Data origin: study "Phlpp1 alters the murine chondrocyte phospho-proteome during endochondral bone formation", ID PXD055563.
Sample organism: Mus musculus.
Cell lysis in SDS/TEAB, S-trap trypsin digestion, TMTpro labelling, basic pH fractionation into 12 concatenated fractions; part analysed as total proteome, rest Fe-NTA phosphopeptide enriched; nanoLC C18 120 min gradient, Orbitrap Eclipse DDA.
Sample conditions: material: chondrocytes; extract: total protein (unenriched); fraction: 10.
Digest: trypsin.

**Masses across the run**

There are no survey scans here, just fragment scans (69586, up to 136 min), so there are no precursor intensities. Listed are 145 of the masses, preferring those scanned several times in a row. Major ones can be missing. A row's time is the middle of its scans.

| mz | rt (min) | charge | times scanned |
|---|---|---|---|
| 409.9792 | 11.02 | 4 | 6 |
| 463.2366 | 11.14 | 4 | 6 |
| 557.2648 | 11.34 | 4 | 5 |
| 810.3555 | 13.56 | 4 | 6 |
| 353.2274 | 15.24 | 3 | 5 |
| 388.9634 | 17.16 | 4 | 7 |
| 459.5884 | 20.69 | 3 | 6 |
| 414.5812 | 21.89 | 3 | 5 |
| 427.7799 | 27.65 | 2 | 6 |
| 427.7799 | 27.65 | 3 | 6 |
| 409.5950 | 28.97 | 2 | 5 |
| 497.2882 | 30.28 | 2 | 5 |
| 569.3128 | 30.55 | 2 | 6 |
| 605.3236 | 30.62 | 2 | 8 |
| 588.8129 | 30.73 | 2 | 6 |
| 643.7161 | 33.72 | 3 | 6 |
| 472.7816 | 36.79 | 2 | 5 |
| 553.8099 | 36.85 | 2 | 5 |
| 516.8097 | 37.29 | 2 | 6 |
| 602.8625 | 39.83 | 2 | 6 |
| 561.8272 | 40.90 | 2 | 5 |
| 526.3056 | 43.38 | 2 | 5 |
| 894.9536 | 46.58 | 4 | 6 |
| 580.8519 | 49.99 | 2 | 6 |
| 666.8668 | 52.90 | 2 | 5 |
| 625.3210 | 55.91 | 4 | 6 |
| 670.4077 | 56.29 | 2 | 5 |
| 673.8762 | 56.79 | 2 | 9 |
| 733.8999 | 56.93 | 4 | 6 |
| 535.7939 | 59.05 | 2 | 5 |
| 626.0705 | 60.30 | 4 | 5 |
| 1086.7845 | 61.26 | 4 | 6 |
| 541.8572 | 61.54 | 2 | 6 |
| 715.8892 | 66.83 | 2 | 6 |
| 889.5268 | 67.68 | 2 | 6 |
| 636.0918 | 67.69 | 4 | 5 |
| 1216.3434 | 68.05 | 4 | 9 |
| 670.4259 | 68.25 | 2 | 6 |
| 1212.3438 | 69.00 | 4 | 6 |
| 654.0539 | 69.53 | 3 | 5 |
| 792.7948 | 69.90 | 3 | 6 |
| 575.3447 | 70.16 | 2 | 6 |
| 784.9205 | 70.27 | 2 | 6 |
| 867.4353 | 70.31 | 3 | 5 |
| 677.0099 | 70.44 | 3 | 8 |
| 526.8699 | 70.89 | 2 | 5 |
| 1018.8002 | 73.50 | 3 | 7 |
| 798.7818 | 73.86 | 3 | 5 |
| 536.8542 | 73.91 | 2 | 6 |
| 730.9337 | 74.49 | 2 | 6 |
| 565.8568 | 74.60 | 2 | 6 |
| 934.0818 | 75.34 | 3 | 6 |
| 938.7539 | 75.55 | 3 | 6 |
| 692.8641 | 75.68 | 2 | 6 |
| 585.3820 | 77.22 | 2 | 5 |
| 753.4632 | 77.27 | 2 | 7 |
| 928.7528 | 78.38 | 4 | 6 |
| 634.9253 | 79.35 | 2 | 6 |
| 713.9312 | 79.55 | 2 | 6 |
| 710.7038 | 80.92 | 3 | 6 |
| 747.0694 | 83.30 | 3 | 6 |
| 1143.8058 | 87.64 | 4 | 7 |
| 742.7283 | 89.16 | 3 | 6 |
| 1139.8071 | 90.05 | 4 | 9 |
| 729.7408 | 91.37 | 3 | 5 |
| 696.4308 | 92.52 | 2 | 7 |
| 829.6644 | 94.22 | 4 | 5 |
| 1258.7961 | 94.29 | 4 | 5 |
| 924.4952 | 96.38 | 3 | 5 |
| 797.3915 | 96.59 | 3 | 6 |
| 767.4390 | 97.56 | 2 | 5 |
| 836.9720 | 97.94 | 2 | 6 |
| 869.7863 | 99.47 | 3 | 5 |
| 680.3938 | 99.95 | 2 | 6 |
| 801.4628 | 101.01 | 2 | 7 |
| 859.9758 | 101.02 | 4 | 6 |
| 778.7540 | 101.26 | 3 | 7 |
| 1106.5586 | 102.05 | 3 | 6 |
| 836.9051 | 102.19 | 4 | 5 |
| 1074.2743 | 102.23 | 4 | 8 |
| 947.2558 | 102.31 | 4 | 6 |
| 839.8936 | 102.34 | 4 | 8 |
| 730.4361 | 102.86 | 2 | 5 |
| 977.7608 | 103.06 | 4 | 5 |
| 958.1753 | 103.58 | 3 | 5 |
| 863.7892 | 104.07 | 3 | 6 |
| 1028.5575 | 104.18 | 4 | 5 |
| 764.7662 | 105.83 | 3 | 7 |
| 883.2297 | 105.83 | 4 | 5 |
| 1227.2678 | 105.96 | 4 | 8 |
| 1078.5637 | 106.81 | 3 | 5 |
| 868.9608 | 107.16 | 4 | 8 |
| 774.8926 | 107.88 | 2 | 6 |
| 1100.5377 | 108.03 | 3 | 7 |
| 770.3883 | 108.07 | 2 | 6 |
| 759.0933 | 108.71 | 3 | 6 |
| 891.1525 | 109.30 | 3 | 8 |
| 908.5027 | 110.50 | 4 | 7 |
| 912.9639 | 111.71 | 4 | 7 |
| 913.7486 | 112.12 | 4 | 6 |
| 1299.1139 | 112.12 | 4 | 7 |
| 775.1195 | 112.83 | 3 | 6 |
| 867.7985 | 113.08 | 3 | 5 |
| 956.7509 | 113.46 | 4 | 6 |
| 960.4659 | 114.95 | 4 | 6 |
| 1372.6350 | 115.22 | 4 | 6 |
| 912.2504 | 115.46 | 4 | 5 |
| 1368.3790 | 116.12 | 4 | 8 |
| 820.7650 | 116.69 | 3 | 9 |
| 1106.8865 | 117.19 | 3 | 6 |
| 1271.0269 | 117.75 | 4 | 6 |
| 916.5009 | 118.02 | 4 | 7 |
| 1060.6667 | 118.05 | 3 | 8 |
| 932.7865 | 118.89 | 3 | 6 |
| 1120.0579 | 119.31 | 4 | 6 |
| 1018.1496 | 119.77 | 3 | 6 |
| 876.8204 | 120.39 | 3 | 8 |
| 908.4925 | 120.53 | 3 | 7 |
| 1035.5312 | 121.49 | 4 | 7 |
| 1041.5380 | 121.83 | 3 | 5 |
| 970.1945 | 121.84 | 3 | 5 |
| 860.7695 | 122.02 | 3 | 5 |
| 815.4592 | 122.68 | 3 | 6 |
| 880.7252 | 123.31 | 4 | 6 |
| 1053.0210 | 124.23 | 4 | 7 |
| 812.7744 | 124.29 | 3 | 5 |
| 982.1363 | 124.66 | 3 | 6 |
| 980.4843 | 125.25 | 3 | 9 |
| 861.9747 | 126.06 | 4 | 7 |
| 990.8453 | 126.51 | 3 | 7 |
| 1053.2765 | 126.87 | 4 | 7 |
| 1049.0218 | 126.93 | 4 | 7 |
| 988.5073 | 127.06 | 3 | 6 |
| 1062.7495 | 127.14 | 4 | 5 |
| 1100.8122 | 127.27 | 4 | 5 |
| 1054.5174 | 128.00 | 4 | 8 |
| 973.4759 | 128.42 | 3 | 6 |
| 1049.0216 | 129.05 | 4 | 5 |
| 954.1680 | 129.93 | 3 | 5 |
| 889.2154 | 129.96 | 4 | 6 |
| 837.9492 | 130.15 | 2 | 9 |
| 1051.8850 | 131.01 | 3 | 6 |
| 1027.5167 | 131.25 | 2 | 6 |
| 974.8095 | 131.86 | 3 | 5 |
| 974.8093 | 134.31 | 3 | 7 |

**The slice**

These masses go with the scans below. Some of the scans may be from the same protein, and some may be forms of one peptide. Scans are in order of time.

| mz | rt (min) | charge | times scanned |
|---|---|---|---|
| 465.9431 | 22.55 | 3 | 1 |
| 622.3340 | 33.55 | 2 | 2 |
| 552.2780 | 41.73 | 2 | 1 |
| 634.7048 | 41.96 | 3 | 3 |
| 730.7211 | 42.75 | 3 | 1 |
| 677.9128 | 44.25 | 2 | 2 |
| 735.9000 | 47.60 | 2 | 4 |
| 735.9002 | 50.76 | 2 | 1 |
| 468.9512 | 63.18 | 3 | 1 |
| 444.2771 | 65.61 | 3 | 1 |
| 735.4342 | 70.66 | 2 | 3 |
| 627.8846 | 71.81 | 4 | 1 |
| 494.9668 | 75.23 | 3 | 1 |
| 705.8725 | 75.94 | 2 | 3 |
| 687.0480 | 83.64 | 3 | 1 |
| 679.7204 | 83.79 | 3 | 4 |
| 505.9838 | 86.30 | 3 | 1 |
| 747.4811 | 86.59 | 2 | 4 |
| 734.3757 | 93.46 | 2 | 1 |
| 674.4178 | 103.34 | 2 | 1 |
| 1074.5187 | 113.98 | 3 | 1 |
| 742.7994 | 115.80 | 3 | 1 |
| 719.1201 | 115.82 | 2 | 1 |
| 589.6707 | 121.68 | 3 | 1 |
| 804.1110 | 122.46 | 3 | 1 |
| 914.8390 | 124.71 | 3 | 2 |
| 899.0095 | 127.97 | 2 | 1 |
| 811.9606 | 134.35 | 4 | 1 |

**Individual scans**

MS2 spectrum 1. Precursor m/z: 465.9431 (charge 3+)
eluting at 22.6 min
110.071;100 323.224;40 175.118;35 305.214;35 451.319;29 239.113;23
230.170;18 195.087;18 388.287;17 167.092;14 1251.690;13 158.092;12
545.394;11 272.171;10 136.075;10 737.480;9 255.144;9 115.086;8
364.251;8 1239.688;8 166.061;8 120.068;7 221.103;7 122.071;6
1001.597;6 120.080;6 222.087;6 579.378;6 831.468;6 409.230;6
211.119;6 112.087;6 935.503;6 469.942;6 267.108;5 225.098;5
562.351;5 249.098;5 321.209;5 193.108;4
Match: (+304.21)-RVQVAEHPR
ID confidence: 98%
Protein: N-acetylgalactosamine kinase (Galk2, Q68FH4)
Labelled peaks: {"immonium H": 110.071, "immonium R-NH3": 112.087, "y1-NH3": 158.092, "y1": 175.118, "y2-NH3": 255.144, "y2": 272.171, "whole tag": 305.214, "y3": 409.230, "y8": 935.503}

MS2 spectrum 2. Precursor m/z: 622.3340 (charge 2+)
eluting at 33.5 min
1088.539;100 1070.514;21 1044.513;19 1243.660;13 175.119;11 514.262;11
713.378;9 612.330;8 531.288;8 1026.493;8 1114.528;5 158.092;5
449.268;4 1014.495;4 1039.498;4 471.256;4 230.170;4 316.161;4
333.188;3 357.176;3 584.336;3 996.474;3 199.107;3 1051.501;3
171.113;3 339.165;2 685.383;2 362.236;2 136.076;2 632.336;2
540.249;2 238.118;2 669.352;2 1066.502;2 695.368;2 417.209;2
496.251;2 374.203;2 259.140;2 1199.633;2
Match: (+304.21)-GSYTPTGTR
ID confidence: 99%
Protein: Delta-sarcoglycan (Sgcd, P82347)
Labelled peaks: {"immonium Y": 136.076, "y1-NH3": 158.092, "y1": 175.119, "y2-NH3": 259.140, "y3-NH3": 316.161, "y3": 333.188, "int. TPTG": 357.176, "b1": 362.236, "y4-NH3": 417.209, "b2": 449.268, "y5-NH3": 514.262, "y5": 531.288, "a3": 584.336, "b3": 612.330, "y6": 632.336, "a4": 685.383, "b4-H2O": 695.368, "b4": 713.378, "precursor": 1243.660}

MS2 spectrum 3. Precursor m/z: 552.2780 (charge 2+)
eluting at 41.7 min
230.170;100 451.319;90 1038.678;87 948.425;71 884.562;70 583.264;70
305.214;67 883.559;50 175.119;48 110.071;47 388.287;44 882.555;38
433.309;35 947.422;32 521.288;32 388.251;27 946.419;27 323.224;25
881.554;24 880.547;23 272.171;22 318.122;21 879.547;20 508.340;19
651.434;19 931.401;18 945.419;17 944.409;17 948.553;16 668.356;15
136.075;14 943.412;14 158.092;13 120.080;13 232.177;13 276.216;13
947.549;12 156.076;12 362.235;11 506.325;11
Match: (+304.21)-ESFGGM(+15.99)R
ID confidence: 90%
Protein: Cleavage and polyadenylation specificity factor subunit 1 (Cpsf1, Q9EPU4)
Labelled peaks: {"immonium F": 120.080, "y1-NH3": 158.092, "y1": 175.119, "whole tag": 305.214, "b2": 521.288, "y5": 583.264, "b3": 668.356}

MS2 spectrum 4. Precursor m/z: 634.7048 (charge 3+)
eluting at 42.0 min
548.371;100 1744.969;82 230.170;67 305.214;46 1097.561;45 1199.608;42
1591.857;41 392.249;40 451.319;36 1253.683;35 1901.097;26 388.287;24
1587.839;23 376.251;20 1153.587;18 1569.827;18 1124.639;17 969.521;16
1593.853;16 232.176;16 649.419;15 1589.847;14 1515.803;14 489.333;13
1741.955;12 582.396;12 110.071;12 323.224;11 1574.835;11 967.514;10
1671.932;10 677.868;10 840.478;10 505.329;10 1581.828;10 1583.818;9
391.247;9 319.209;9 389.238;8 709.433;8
Match: (+304.21)-K(+304.21)EEEETPK(+304.21)
ID confidence: 99%
Protein: Cleavage and polyadenylation specificity factor subunit 1 (Cpsf1, Q9EPU4)
Labelled peaks: {"whole tag": 305.214, "y1": 451.319, "y2": 548.371, "y3": 649.419, "b6^2": 677.868, "b4": 1124.639, "b5": 1253.683}

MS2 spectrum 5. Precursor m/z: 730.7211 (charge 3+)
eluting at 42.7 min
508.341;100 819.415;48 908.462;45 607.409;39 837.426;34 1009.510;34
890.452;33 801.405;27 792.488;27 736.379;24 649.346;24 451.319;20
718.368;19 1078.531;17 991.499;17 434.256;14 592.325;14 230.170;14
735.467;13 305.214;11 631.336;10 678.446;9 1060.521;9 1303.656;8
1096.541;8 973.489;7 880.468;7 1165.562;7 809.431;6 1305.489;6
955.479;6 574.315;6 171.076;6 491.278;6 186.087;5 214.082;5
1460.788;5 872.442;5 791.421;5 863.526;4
Match: (+304.21)-EGTGSTATSSGSAGGAVGK(+304.21)
ID confidence: 99%
Protein: Eukaryotic translation initiation factor 3 subunit H (Eif3h, Q91WK2)
Labelled peaks: {"int. AGG": 186.087, "whole tag": 305.214, "b1": 434.256, "y1": 451.319, "b2": 491.278, "y2": 508.341, "b3-H2O": 574.315, "b3": 592.325, "y3": 607.409, "b4-H2O": 631.336, "b4": 649.346, "y4": 678.446, "b5-H2O": 718.368, "y5": 735.467, "b5": 736.379, "y6": 792.488, "a6": 809.431, "b6-H2O": 819.415, "b6": 837.426, "y7": 863.526, "a7": 880.468, "b7-H2O": 890.452, "b7": 908.462, "b8-H2O": 991.499, "b8": 1009.510, "b9-H2O": 1078.531, "b9": 1096.541, "b10-H2O": 1165.562}

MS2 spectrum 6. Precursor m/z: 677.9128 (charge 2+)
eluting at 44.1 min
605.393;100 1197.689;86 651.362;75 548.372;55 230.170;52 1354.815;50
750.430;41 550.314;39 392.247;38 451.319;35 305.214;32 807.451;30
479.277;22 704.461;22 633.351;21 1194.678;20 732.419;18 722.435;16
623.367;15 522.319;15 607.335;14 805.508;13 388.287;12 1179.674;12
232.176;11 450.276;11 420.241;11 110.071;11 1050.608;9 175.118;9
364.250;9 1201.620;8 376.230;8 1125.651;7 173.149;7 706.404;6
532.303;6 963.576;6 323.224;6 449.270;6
Match: (+304.21)-SSATVGPK(+304.21)
ID confidence: 99%
Protein: Histone H2AX (H2ax, P27661)
Labelled peaks: {"whole tag": 305.214, "a1": 364.250, "b1": 392.247, "y1": 451.319, "b2": 479.277, "a3": 522.319, "b3-H2O": 532.303, "y2": 548.372, "b3": 550.314, "y3": 605.393, "a4": 623.367, "b4-H2O": 633.351, "b4": 651.362, "y4": 704.461, "a5": 722.435, "b5-H2O": 732.419, "b5": 750.430, "y5": 805.508, "b6": 807.451, "y7": 963.576, "precursor": 1354.815}

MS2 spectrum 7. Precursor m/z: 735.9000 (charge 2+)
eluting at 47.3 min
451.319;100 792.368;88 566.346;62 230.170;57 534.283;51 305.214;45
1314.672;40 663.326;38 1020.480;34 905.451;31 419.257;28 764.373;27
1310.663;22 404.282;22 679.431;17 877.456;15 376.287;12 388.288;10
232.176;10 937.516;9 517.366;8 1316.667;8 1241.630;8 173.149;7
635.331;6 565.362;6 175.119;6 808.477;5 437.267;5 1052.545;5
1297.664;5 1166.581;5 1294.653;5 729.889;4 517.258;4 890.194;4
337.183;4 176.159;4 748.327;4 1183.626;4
Match: (+304.21)-NDEELN(+0.98)K(+304.21)
ID confidence: 99%
Protein: Histone H2AX (H2ax, P27661) (or a close relative)
Labelled peaks: {"whole tag": 305.214, "b1": 419.257, "y1": 451.319, "b2-NH3": 517.258, "b2": 534.283, "y2": 566.346, "a3": 635.331, "b3": 663.326, "y3": 679.431, "a4": 764.373, "b4": 792.368, "y4": 808.477, "a5": 877.456, "b5": 905.451, "y5": 937.516, "b6": 1020.480, "y6": 1052.545}

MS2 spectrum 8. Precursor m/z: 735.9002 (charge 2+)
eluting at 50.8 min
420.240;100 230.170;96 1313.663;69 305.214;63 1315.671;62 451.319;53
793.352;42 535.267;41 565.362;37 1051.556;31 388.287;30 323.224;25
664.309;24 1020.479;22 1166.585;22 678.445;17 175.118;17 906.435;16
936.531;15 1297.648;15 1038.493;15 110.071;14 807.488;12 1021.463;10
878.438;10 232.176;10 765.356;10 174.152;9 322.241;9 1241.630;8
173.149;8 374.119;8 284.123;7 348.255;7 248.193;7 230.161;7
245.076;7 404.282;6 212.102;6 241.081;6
Match: (+304.21)-N(+0.98)DEELNK(+304.21)
ID confidence: 99%
Protein: Histone H2AX (H2ax, P27661) (or a close relative)
Labelled peaks: {"int. DE": 245.076, "whole tag": 305.214, "int. DEE": 374.119, "b1": 420.240, "y1": 451.319, "b2": 535.267, "y2": 565.362, "b3": 664.309, "y3": 678.445, "a4": 765.356, "b4": 793.352, "y4": 807.488, "a5": 878.438, "b5": 906.435, "y5": 936.531, "b6": 1020.479, "y6": 1051.556}

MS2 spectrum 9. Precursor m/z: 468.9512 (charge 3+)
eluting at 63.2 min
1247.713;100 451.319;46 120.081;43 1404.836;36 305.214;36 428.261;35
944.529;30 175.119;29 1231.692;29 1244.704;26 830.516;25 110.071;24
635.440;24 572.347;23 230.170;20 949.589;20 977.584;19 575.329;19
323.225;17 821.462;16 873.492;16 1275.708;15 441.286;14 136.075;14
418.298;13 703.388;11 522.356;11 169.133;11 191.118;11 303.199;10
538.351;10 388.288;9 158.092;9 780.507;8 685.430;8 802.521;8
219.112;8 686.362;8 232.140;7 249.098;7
Match: (+304.21)-RAGLQFPVGR
ID confidence: 99%
Protein: Histone H2AX (H2ax, P27661) (or a close relative)
Labelled peaks: {"immonium F": 120.081, "y1-NH3": 158.092, "y1": 175.119, "y2": 232.140, "whole tag": 305.214, "y4": 428.261, "b3-NH3": 572.347, "y5": 575.329, "b4-NH3": 685.430, "y6-NH3": 686.362, "y6": 703.388, "a5": 802.521, "b5": 830.516, "y8": 873.492, "y9": 944.529, "a6": 949.589, "b6": 977.584, "precursor": 1404.836}

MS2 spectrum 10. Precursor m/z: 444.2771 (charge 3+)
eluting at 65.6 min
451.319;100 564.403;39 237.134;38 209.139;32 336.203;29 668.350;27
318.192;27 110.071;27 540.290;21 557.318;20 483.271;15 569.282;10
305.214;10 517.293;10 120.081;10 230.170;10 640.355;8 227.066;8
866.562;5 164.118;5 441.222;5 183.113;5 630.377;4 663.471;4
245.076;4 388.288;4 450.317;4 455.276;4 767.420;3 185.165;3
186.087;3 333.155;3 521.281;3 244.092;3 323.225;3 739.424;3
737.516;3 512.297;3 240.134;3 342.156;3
Match: HVVFGQVIK(+304.21)
ID confidence: 99%
Protein: Peptidyl-prolyl cis-trans isomerase D (Ppid, Q9CR16)
Labelled peaks: {"immonium H": 110.071, "immonium F": 120.081, "int. GQ": 186.087, "a2": 209.139, "b2": 237.134, "whole tag": 305.214, "b3-H2O": 318.192, "int. FGQ": 333.155, "b3": 336.203, "y1": 451.319, "a4": 455.276, "b4": 483.271, "a5": 512.297, "b5": 540.290, "y2": 564.403, "a6": 640.355, "y3": 663.471, "b6": 668.350, "a7": 739.424, "b7": 767.420}

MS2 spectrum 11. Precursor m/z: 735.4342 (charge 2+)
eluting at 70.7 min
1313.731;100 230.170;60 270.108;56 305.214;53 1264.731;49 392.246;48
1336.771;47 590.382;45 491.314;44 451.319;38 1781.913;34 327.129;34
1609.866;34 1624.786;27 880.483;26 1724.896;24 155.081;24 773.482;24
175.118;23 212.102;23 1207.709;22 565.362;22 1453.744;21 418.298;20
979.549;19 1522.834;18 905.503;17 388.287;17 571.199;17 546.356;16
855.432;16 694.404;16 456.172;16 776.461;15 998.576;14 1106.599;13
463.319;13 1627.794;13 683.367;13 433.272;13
Match: (+304.21)-SVVWENK(+304.21)
ID confidence: 99%
Protein: Cleavage and polyadenylation specificity factor subunit 1 (Cpsf1, Q9EPU4)
Labelled peaks: {"whole tag": 305.214, "b1": 392.246, "y1": 451.319, "a2": 463.319, "b2": 491.314, "y2": 565.362, "b3": 590.382, "y3": 694.404, "b4": 776.461, "y4": 880.483, "b5": 905.503, "y5": 979.549}

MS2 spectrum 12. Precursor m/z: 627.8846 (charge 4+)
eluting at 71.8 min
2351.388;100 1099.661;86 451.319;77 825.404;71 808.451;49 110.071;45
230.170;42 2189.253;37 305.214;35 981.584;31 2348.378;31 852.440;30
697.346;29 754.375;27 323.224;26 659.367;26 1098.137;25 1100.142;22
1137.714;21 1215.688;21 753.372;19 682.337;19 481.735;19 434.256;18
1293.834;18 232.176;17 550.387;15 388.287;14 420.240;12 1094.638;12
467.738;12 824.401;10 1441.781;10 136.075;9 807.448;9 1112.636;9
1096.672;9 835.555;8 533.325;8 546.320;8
Match: (+304.21)-EK(+304.21)DFSPEALK(+304.21)K(+304.21)
ID confidence: 99%
Protein: Eukaryotic translation initiation factor 3 subunit H (Eif3h, Q91WK2)
Labelled peaks: {"whole tag": 305.214, "b1": 434.256, "y1": 451.319, "b3": 981.584, "b5": 1215.688, "y6": 1293.834, "b7": 1441.781}

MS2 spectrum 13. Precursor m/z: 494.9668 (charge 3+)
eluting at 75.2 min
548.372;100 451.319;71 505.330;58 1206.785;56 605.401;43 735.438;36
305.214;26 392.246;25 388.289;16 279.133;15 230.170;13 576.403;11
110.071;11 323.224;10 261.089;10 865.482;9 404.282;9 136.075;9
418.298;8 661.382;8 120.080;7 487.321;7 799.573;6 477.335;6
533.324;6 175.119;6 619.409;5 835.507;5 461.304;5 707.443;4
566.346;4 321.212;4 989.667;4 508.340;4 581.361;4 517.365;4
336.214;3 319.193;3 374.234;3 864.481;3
Match: (+304.21)-SLVMEAPK(+304.21)
ID confidence: 99%
Protein: Delta-sarcoglycan (Sgcd, P82347)
Labelled peaks: {"int. ME": 261.089, "whole tag": 305.214, "b1": 392.246, "y1": 451.319, "a2": 477.335, "b2-H2O": 487.321, "b2": 505.330, "y2": 548.372, "a3": 576.403, "y3": 619.409, "a4": 707.443, "b4": 735.438, "b5": 864.481}

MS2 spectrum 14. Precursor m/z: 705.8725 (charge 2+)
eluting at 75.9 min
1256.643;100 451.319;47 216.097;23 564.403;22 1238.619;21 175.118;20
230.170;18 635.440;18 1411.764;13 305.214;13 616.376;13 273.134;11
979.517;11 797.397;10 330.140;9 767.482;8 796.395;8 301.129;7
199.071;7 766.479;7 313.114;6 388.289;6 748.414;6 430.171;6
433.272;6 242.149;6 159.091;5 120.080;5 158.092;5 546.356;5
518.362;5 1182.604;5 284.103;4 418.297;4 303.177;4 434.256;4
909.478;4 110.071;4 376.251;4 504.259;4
Match: SQNWEMAIK(+304.21)
ID confidence: 99%
Protein: Peptidyl-prolyl cis-trans isomerase D (Ppid, Q9CR16)
Labelled peaks: {"immonium W": 159.091, "b2-NH3": 199.071, "b2": 216.097, "whole tag": 305.214, "b3-NH3": 313.114, "b3": 330.140, "int. NWE": 430.171, "y1": 451.319, "y2": 564.403, "y3": 635.440, "y4": 766.479}

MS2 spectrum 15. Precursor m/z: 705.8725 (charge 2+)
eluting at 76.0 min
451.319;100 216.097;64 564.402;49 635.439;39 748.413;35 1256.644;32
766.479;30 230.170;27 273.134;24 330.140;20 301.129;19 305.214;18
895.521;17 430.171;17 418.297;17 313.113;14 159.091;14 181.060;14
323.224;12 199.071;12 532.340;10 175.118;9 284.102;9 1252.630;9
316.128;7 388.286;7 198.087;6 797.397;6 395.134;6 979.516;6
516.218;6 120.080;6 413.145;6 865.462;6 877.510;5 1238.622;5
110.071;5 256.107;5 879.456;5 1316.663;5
Same precursor as scan 14 and at about the same time. Recurring here: scan 14's b2, b3, y1, y2, y3 and y4.
Match: SQNWEMAIK(+304.21)
ID confidence: 99%
Protein: Peptidyl-prolyl cis-trans isomerase D (Ppid, Q9CR16)
Labelled peaks: {"immonium W": 159.091, "b2-H2O": 198.087, "b2-NH3": 199.071, "b2": 216.097, "int. NW-CO": 273.134, "int. NW": 301.129, "whole tag": 305.214, "b3-NH3": 313.113, "int. WE": 316.128, "b3": 330.140, "int. NWE": 430.171, "y1": 451.319, "b4": 516.218, "y2": 564.402, "y3": 635.439, "y4": 766.479, "y5-H2O": 877.510, "y5": 895.521}

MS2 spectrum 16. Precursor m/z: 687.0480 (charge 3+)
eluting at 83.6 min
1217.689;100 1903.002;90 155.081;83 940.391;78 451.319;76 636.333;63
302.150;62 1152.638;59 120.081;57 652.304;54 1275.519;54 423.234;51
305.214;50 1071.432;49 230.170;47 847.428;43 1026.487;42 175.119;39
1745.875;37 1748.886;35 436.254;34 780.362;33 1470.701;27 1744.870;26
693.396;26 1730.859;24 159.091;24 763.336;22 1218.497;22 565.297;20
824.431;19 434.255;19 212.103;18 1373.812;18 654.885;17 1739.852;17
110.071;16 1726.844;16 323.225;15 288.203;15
Match: (+304.21)-GAAIEALNDGELQK(+304.21) plus a sodium ion in place of a proton (+21.982 Da), site not determined
ID confidence: 25%
Alternatives: (+304.21)-EDILWDPGLEAARLR with an M+1 precursor, 10%
Protein: Hsc70-interacting protein (St13, Q99L47), if the peptide is right
Labelled peaks under the best match: {"whole tag": 305.214, "y1": 451.319, "y7^2": 565.297}

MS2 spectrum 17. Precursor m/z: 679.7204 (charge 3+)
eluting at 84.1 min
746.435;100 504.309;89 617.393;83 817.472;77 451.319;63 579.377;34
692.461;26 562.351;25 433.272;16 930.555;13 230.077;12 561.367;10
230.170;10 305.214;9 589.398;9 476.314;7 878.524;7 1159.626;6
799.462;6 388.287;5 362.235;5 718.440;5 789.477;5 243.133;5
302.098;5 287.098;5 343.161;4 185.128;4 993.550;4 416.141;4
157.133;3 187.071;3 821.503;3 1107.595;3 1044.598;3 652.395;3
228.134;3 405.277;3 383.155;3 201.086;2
Match: (+304.21)-GAAIEALNDGELQK(+304.21)
ID confidence: 99%
Protein: Hsc70-interacting protein (St13, Q99L47)
Labelled peaks: {"int. AI-CO": 157.133, "int. AI": 185.128, "int. GE": 187.071, "int. EA": 201.086, "int. LN": 228.134, "int. ND": 230.077, "int. IE": 243.133, "int. NDG": 287.098, "int. DGE": 302.098, "whole tag": 305.214, "int. LND": 343.161, "b1": 362.235, "a2": 405.277, "int. NDGE": 416.141, "b2": 433.272, "y1": 451.319, "a3": 476.314, "b3": 504.309, "y2-H2O": 561.367, "y2-NH3": 562.351, "y2": 579.377, "a4": 589.398, "b4": 617.393, "y3": 692.461, "a5": 718.440, "b5": 746.435, "a6": 789.477, "b6-H2O": 799.462, "b6": 817.472, "y4": 821.503, "y5": 878.524, "b7": 930.555, "y6": 993.550, "b8": 1044.598, "y7": 1107.595, "b9": 1159.626}

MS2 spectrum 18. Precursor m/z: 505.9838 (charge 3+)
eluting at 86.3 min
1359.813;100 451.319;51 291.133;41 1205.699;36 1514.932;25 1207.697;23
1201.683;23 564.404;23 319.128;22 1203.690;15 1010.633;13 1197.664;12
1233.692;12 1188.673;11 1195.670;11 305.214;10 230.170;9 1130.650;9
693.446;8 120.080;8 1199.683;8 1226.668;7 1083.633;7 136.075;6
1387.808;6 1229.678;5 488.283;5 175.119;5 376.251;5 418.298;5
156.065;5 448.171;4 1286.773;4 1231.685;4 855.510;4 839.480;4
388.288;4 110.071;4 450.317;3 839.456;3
Match: (+304.21)-AIQAELLK(+304.21) with a sodium ion in place of a proton (+21.982 Da) (unlocalised)
ID confidence: 40%
Protein: Peptidyl-prolyl cis-trans isomerase D (Ppid, Q9CR16), if the peptide is right
Labelled peaks: {"whole tag": 305.214, "b1": 376.251, "y1": 451.319, "y2": 564.404, "b5": 839.456}

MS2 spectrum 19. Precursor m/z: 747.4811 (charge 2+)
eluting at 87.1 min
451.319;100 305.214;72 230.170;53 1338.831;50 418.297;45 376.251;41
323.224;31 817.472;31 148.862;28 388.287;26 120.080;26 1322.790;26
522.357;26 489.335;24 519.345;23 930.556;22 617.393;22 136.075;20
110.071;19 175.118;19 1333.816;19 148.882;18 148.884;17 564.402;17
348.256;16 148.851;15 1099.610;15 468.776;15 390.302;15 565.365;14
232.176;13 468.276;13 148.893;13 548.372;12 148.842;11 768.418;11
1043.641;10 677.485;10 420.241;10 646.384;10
Match: (+304.21)-AIQAELLK(+304.21)
ID confidence: 99%
Protein: Peptidyl-prolyl cis-trans isomerase D (Ppid, Q9CR16)
Labelled peaks: {"whole tag": 305.214, "a1": 348.256, "b1": 376.251, "y1": 451.319, "b2": 489.335, "y2": 564.402, "b3": 617.393, "y3": 677.485, "b5": 817.472, "b6": 930.556, "b7": 1043.641}

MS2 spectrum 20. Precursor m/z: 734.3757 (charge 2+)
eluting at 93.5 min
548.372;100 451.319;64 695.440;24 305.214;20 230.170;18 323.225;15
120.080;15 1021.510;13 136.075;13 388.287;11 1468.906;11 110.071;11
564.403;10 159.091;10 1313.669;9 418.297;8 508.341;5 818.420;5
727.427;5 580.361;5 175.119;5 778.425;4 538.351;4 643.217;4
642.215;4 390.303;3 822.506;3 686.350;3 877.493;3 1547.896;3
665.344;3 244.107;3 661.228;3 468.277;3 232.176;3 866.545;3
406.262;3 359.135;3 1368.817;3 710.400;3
Match: EGDDWGIFPK(+304.21)
ID confidence: 45%
Protein: Peptidyl-prolyl cis-trans isomerase D (Ppid, Q9CR16), if the peptide is right
Labelled peaks: {"immonium F": 120.080, "immonium W": 159.091, "int. WG": 244.107, "whole tag": 305.214, "int. DWG": 359.135, "y1": 451.319, "y2": 548.372, "b6-H2O": 642.215, "y3": 695.440}

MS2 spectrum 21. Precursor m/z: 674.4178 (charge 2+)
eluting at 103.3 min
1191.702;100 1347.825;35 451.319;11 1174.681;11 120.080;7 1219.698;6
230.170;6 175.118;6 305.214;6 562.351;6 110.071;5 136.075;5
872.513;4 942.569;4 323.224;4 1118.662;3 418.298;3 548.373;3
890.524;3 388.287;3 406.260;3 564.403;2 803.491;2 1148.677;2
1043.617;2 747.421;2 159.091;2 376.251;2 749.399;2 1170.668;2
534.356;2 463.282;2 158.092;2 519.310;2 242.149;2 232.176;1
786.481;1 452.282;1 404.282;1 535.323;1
Match: (+304.21)-TGVLQSLLGR
ID confidence: 90%
Protein: Mitochondrial Rho GTPase 1 (Rhot1, Q8BG51)
Labelled peaks: {"y1-NH3": 158.092, "y1": 175.118, "whole tag": 305.214, "b1": 406.260, "b2": 463.282, "a3": 534.356, "b3": 562.351, "y7": 786.481, "b5": 803.491, "b6-H2O": 872.513, "b6": 890.524, "y9": 942.569, "precursor": 1347.825}

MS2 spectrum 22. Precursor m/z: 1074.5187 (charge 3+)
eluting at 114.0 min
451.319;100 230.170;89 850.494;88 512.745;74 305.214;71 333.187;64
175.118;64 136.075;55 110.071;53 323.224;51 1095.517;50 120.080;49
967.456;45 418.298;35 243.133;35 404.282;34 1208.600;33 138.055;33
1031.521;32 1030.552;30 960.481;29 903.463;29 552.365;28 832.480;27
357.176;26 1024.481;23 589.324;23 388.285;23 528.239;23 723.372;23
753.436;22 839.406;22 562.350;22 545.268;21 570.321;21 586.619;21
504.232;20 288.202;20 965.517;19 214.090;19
Match: (+304.21)-M(+15.99)SNWQGAIDSC(+57.02)LEALEMDPSNTK(+304.21)
ID confidence: 90%
Protein: Peptidyl-prolyl cis-trans isomerase D (Ppid, Q9CR16)
Labelled peaks: {"whole tag": 305.214, "int. GAID": 357.176, "y1": 451.319, "y2": 552.365, "b3-CH4SO": 589.324, "y4": 753.436, "y5-H2O": 832.480, "b4": 839.406, "y5": 850.494, "b5-CH4SO": 903.463, "b6-CH4SO": 960.481, "y6": 965.517, "b5": 967.456, "b6": 1024.481, "b7-CH4SO": 1031.521, "b7": 1095.517, "b8": 1208.600}

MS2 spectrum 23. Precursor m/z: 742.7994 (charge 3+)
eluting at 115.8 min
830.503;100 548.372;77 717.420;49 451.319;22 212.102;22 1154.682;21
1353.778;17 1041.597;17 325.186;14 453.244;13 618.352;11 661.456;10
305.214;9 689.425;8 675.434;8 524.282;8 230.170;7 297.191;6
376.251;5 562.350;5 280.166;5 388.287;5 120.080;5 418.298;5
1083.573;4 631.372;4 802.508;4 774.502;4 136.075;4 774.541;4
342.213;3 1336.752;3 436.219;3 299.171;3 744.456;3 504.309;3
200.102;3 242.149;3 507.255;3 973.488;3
Match: (+304.21)-AQGGVLPNIQAVLLPK(+304.21)
ID confidence: 99%
Protein: Histone H2AX (H2ax, P27661) (or a close relative)
Labelled peaks: {"int. QA": 200.102, "int. PN": 212.102, "int. IQ": 242.149, "int. QAV": 299.171, "whole tag": 305.214, "int. LPN": 325.186, "b1": 376.251, "y1": 451.319, "int. PNIQ": 453.244, "b2": 504.309, "int. PNIQA": 524.282, "y2": 548.372, "b4": 618.352, "y3": 661.456, "a5": 689.425, "b5": 717.420, "y4": 774.541, "a6": 802.508, "b6": 830.503, "b8": 1041.597, "b9": 1154.682, "b11-NH3": 1336.752, "b11": 1353.778}

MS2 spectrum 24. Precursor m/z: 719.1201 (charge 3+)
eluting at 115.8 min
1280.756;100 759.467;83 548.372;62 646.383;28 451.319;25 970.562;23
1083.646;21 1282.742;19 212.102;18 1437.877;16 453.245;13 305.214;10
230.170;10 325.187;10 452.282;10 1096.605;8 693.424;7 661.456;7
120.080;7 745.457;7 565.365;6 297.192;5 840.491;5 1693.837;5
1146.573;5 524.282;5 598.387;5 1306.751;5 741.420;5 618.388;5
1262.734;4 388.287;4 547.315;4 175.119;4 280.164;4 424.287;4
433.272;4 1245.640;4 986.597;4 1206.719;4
Against scan 23, this peptide measures about 71.04 Da lighter. Recurring here: scan 23's y1, y2 and y3. Moved by the same mass: scan 23's b2 to 433.272 (b1 here), b4 to 547.315 (b3 here), b5 to 646.383 (b4 here), b6 to 759.467 (b5 here), b8 to 970.562 (b7 here).
Match: (+304.21)-QGGVLPNIQAVLLPK(+304.21)
ID confidence: 99%
Protein: Histone H2AX (H2ax, P27661) (or a close relative)
Labelled peaks: {"int. PN": 212.102, "whole tag": 305.214, "int. LPN": 325.187, "b1": 433.272, "y1": 451.319, "int. PNIQ": 453.245, "int. PNIQA": 524.282, "b3": 547.315, "y2": 548.372, "a4": 618.388, "b4": 646.383, "y3": 661.456, "b5": 759.467, "b7": 970.562, "b8": 1083.646, "b10": 1282.742}

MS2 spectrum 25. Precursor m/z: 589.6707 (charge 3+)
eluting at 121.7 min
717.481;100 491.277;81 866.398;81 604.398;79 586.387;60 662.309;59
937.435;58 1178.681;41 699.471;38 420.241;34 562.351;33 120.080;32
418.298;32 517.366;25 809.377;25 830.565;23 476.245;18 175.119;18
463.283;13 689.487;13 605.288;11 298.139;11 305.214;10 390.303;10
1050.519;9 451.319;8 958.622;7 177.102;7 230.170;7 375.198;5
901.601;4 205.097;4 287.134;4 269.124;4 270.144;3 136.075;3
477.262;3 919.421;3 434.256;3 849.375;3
Match: (+304.21)-IVSLLAGFGETAER
ID confidence: 99%
Protein: Legumain (Lgmn, O89017)
Labelled peaks: {"immonium F": 120.080, "y1": 175.119, "int. GF-CO": 177.102, "int. GF": 205.097, "y2-NH3": 287.134, "whole tag": 305.214, "y3": 375.198, "a1": 390.303, "b1": 418.298, "y4": 476.245, "b2": 517.366, "b3-H2O": 586.387, "b3": 604.398, "y5": 605.288, "y6": 662.309, "a4": 689.487, "b4-H2O": 699.471, "b4": 717.481, "y7": 809.377, "b5": 830.565, "y8-NH3": 849.375, "y8": 866.398, "b6": 901.601, "y9-H2O": 919.421, "y9": 937.435, "b7": 958.622, "y10": 1050.519}

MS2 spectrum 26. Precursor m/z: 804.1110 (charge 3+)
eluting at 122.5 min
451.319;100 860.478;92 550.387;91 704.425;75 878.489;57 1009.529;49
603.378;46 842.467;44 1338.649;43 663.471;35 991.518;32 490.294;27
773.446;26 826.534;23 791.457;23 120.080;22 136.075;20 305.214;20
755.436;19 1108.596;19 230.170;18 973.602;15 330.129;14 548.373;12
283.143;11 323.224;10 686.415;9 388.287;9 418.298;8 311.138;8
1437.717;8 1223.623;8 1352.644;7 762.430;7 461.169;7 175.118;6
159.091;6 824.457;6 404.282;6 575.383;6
Match: (+304.21)-GQLTSSMVDDVFYIVK(+304.21)
ID confidence: 99%
Protein: Conserved oligomeric Golgi complex subunit 4 (Cog4, Q8R1U1)
Labelled peaks: {"immonium F": 120.080, "immonium Y": 136.075, "int. FY-CO": 283.143, "whole tag": 305.214, "int. FY": 311.138, "int. VDD": 330.129, "y1": 451.319, "int. MVDD": 461.169, "b2": 490.294, "y2": 550.387, "a3": 575.383, "b3": 603.378, "y3": 663.471, "b4-H2O": 686.415, "b4": 704.425, "b5-H2O": 773.446, "b5": 791.457, "y4": 826.534, "b6-H2O": 860.478, "b6": 878.489, "y5": 973.602, "b7-H2O": 991.518, "b7": 1009.529, "b8": 1108.596, "b9": 1223.623, "b10": 1338.649, "b11": 1437.717}

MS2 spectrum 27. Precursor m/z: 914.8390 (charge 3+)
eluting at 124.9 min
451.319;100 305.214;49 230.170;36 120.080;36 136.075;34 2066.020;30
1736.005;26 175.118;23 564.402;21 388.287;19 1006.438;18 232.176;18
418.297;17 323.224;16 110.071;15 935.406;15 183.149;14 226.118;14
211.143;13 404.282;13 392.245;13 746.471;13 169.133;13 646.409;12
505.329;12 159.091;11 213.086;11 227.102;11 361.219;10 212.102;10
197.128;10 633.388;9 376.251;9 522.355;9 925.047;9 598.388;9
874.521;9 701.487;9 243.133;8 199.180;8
Match: (+304.21)-SLQLLMDRVDEMSQDIIK(+304.21)
ID confidence: 90%
Protein: Eukaryotic translation initiation factor 3 subunit H (Eif3h, Q91WK2)
Labelled peaks: {"whole tag": 305.214, "b1": 392.245, "y1": 451.319, "b2": 505.329, "y2": 564.402, "b3": 633.388, "b4": 746.471, "b15": 2066.020}

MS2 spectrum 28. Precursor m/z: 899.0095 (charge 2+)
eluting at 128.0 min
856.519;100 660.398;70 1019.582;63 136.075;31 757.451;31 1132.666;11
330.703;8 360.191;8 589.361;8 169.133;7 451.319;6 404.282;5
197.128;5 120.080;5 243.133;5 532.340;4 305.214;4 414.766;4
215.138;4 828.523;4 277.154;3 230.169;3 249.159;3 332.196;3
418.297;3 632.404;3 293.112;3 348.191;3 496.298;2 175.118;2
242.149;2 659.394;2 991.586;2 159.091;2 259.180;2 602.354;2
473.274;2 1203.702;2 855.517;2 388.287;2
Match: (+304.21)-VGAGAPVYLAAVLEY
ID confidence: 99%
Protein: Histone H2AX (H2ax, P27661) (or a close relative)
Labelled peaks: {"immonium Y": 136.075, "int. PV-CO": 169.133, "int. PV": 197.128, "int. LE-CO": 215.138, "int. AAV": 242.149, "int. LE": 243.133, "int. YL-CO": 249.159, "int. YL": 277.154, "y2-H2O": 293.112, "whole tag": 305.214, "int. YLA": 348.191, "int. PVY": 360.191, "b1": 404.282, "int. PVYL": 473.274, "b3": 532.340, "b4": 589.361, "a5": 632.404, "b5": 660.398, "b6": 757.451, "a7": 828.523, "b7": 856.519, "a8": 991.586, "b8": 1019.582, "b9": 1132.666, "b10": 1203.702}

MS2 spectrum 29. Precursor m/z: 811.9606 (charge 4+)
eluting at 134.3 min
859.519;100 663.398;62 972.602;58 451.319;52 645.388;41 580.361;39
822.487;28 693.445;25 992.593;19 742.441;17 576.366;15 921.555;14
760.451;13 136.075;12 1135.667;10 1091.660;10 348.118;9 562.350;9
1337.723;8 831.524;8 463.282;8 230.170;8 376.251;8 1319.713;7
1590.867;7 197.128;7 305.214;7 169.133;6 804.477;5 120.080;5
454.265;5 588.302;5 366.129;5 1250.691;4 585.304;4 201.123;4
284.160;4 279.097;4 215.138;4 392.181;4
Match: (+304.21)-ASLSPVIYDSLTGLMTSLVAVELEK(+304.21)
ID confidence: 99%
Protein: Conserved oligomeric Golgi complex subunit 4 (Cog4, Q8R1U1)
Labelled peaks: {"immonium Y": 136.075, "int. PV-CO": 169.133, "int. PV": 197.128, "int. SL": 201.123, "int. LT": 215.138, "int. YD": 279.097, "int. SPV": 284.160, "whole tag": 305.214, "int. YDS-H2O": 348.118, "int. YDS": 366.129, "b1": 376.251, "int. IYD": 392.181, "y1": 451.319, "b2": 463.282, "y2-H2O": 562.350, "b3": 576.366, "y2": 580.361, "int. PVIYD": 588.302, "b4-H2O": 645.388, "b4": 663.398, "y3": 693.445, "b5-H2O": 742.441, "b5": 760.451, "y4-H2O": 804.477, "y4": 822.487, "a6": 831.524, "b6": 859.519, "y5": 921.555, "b7": 972.602, "y6": 992.593, "y7": 1091.660, "b8": 1135.667, "b9": 1250.691, "b10-H2O": 1319.713, "b10": 1337.723, "b13-H2O": 1590.867}

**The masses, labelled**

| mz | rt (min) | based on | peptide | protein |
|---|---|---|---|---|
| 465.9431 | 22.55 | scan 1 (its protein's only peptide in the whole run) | (+304.21)-RVQVAEHPR | Galk2 (rests on one peptide) |
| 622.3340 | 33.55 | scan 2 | (+304.21)-GSYTPTGTR | Sgcd |
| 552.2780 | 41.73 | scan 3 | (+304.21)-ESFGGM(+15.99)R | Cpsf1 |
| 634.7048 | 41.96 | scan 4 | (+304.21)-K(+304.21)EEEETPK(+304.21) | Cpsf1 |
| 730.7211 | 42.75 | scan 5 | (+304.21)-EGTGSTATSSGSAGGAVGK(+304.21) | Eif3h |
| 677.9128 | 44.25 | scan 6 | (+304.21)-SSATVGPK(+304.21) | H2ax |
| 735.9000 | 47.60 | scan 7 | (+304.21)-NDEELN(+0.98)K(+304.21) | H2ax (or a close relative) |
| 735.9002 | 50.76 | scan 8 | (+304.21)-N(+0.98)DEELNK(+304.21) | H2ax (or a close relative) |
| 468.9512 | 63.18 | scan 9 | (+304.21)-RAGLQFPVGR | H2ax (or a close relative) |
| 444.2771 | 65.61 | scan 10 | HVVFGQVIK(+304.21) | Ppid |
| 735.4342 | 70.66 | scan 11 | (+304.21)-SVVWENK(+304.21) | Cpsf1 |
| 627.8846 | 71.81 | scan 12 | (+304.21)-EK(+304.21)DFSPEALK(+304.21)K(+304.21) | Eif3h |
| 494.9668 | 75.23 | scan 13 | (+304.21)-SLVMEAPK(+304.21) | Sgcd |
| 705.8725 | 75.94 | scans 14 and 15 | SQNWEMAIK(+304.21) | Ppid |
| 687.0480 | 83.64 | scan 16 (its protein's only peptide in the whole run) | (+304.21)-GAAIEALNDGELQK(+304.21) with a sodium ion in place of a proton (+21.982 Da) (unlocalised) (only a guess) | St13, if the peptide is right (rests on one peptide) |
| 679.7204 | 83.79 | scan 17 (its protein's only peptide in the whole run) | (+304.21)-GAAIEALNDGELQK(+304.21) | St13 (rests on one peptide) |
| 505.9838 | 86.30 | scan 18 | (+304.21)-AIQAELLK(+304.21) and a sodium ion in place of a proton (+21.982 Da), position not fixed by the fragments (only a guess) | Ppid, if the peptide is right |
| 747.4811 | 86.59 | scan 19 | (+304.21)-AIQAELLK(+304.21) | Ppid |
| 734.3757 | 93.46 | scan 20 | EGDDWGIFPK(+304.21) (only a guess) | Ppid, if the peptide is right |
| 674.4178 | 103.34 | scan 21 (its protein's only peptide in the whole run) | (+304.21)-TGVLQSLLGR | Rhot1 (rests on one peptide) |
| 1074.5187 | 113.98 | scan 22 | (+304.21)-M(+15.99)SNWQGAIDSC(+57.02)LEALEMDPSNTK(+304.21) | Ppid |
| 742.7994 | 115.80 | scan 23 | (+304.21)-AQGGVLPNIQAVLLPK(+304.21) | H2ax (or a close relative) |
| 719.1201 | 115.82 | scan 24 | (+304.21)-QGGVLPNIQAVLLPK(+304.21) | H2ax (or a close relative) |
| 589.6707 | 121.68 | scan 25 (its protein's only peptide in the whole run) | (+304.21)-IVSLLAGFGETAER | Lgmn (rests on one peptide) |
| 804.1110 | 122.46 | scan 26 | (+304.21)-GQLTSSMVDDVFYIVK(+304.21) | Cog4 |
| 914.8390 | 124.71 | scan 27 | (+304.21)-SLQLLMDRVDEMSQDIIK(+304.21) | Eif3h |
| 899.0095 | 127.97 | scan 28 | (+304.21)-VGAGAPVYLAAVLEY | H2ax (or a close relative) |
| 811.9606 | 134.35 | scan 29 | (+304.21)-ASLSPVIYDSLTGLMTSLVAVELEK(+304.21) | Cog4 |

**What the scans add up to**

- Scans 2 and 13: 2 peptides of Delta-sarcoglycan (Sgcd, P82347). These scans cover residues 198-205 and 248-256 of its 289 residues.
- Scans 3, 4 and 11: 3 peptides of Cleavage and polyadenylation specificity factor subunit 1 (Cpsf1, Q9EPU4). These scans cover residues 543-550, 1287-1293 and 1325-1331 of its 1441 residues.
- Scans 5, 12 and 27: 3 peptides of Eukaryotic translation initiation factor 3 subunit H (Eif3h, Q91WK2). These scans cover residues 6-24, 179-189 and 242-259 of its 352 residues.
- Scans 6, 7, 8, 9, 23, 24 and 28: 6 peptides of Histone H2AX (H2ax, P27661). These scans cover residues 21-30, 44-58, 90-96, 104-119 and 121-128 of its 143 residues. 5 of the peptides could also come from a close relative.
- Scans 10, 14, 15, 19 and 22: 4 peptides of Peptidyl-prolyl cis-trans isomerase D (Ppid, Q9CR16). These scans cover residues 146-154, 236-244, 286-308 and 342-349 of its 370 residues. Scans 18 and 20 may belong here too.
- Scans 26 and 29: 2 peptides of Conserved oligomeric Golgi complex subunit 4 (Cog4, Q8R1U1). These scans cover residues 444-459 and 665-689 of its 785 residues.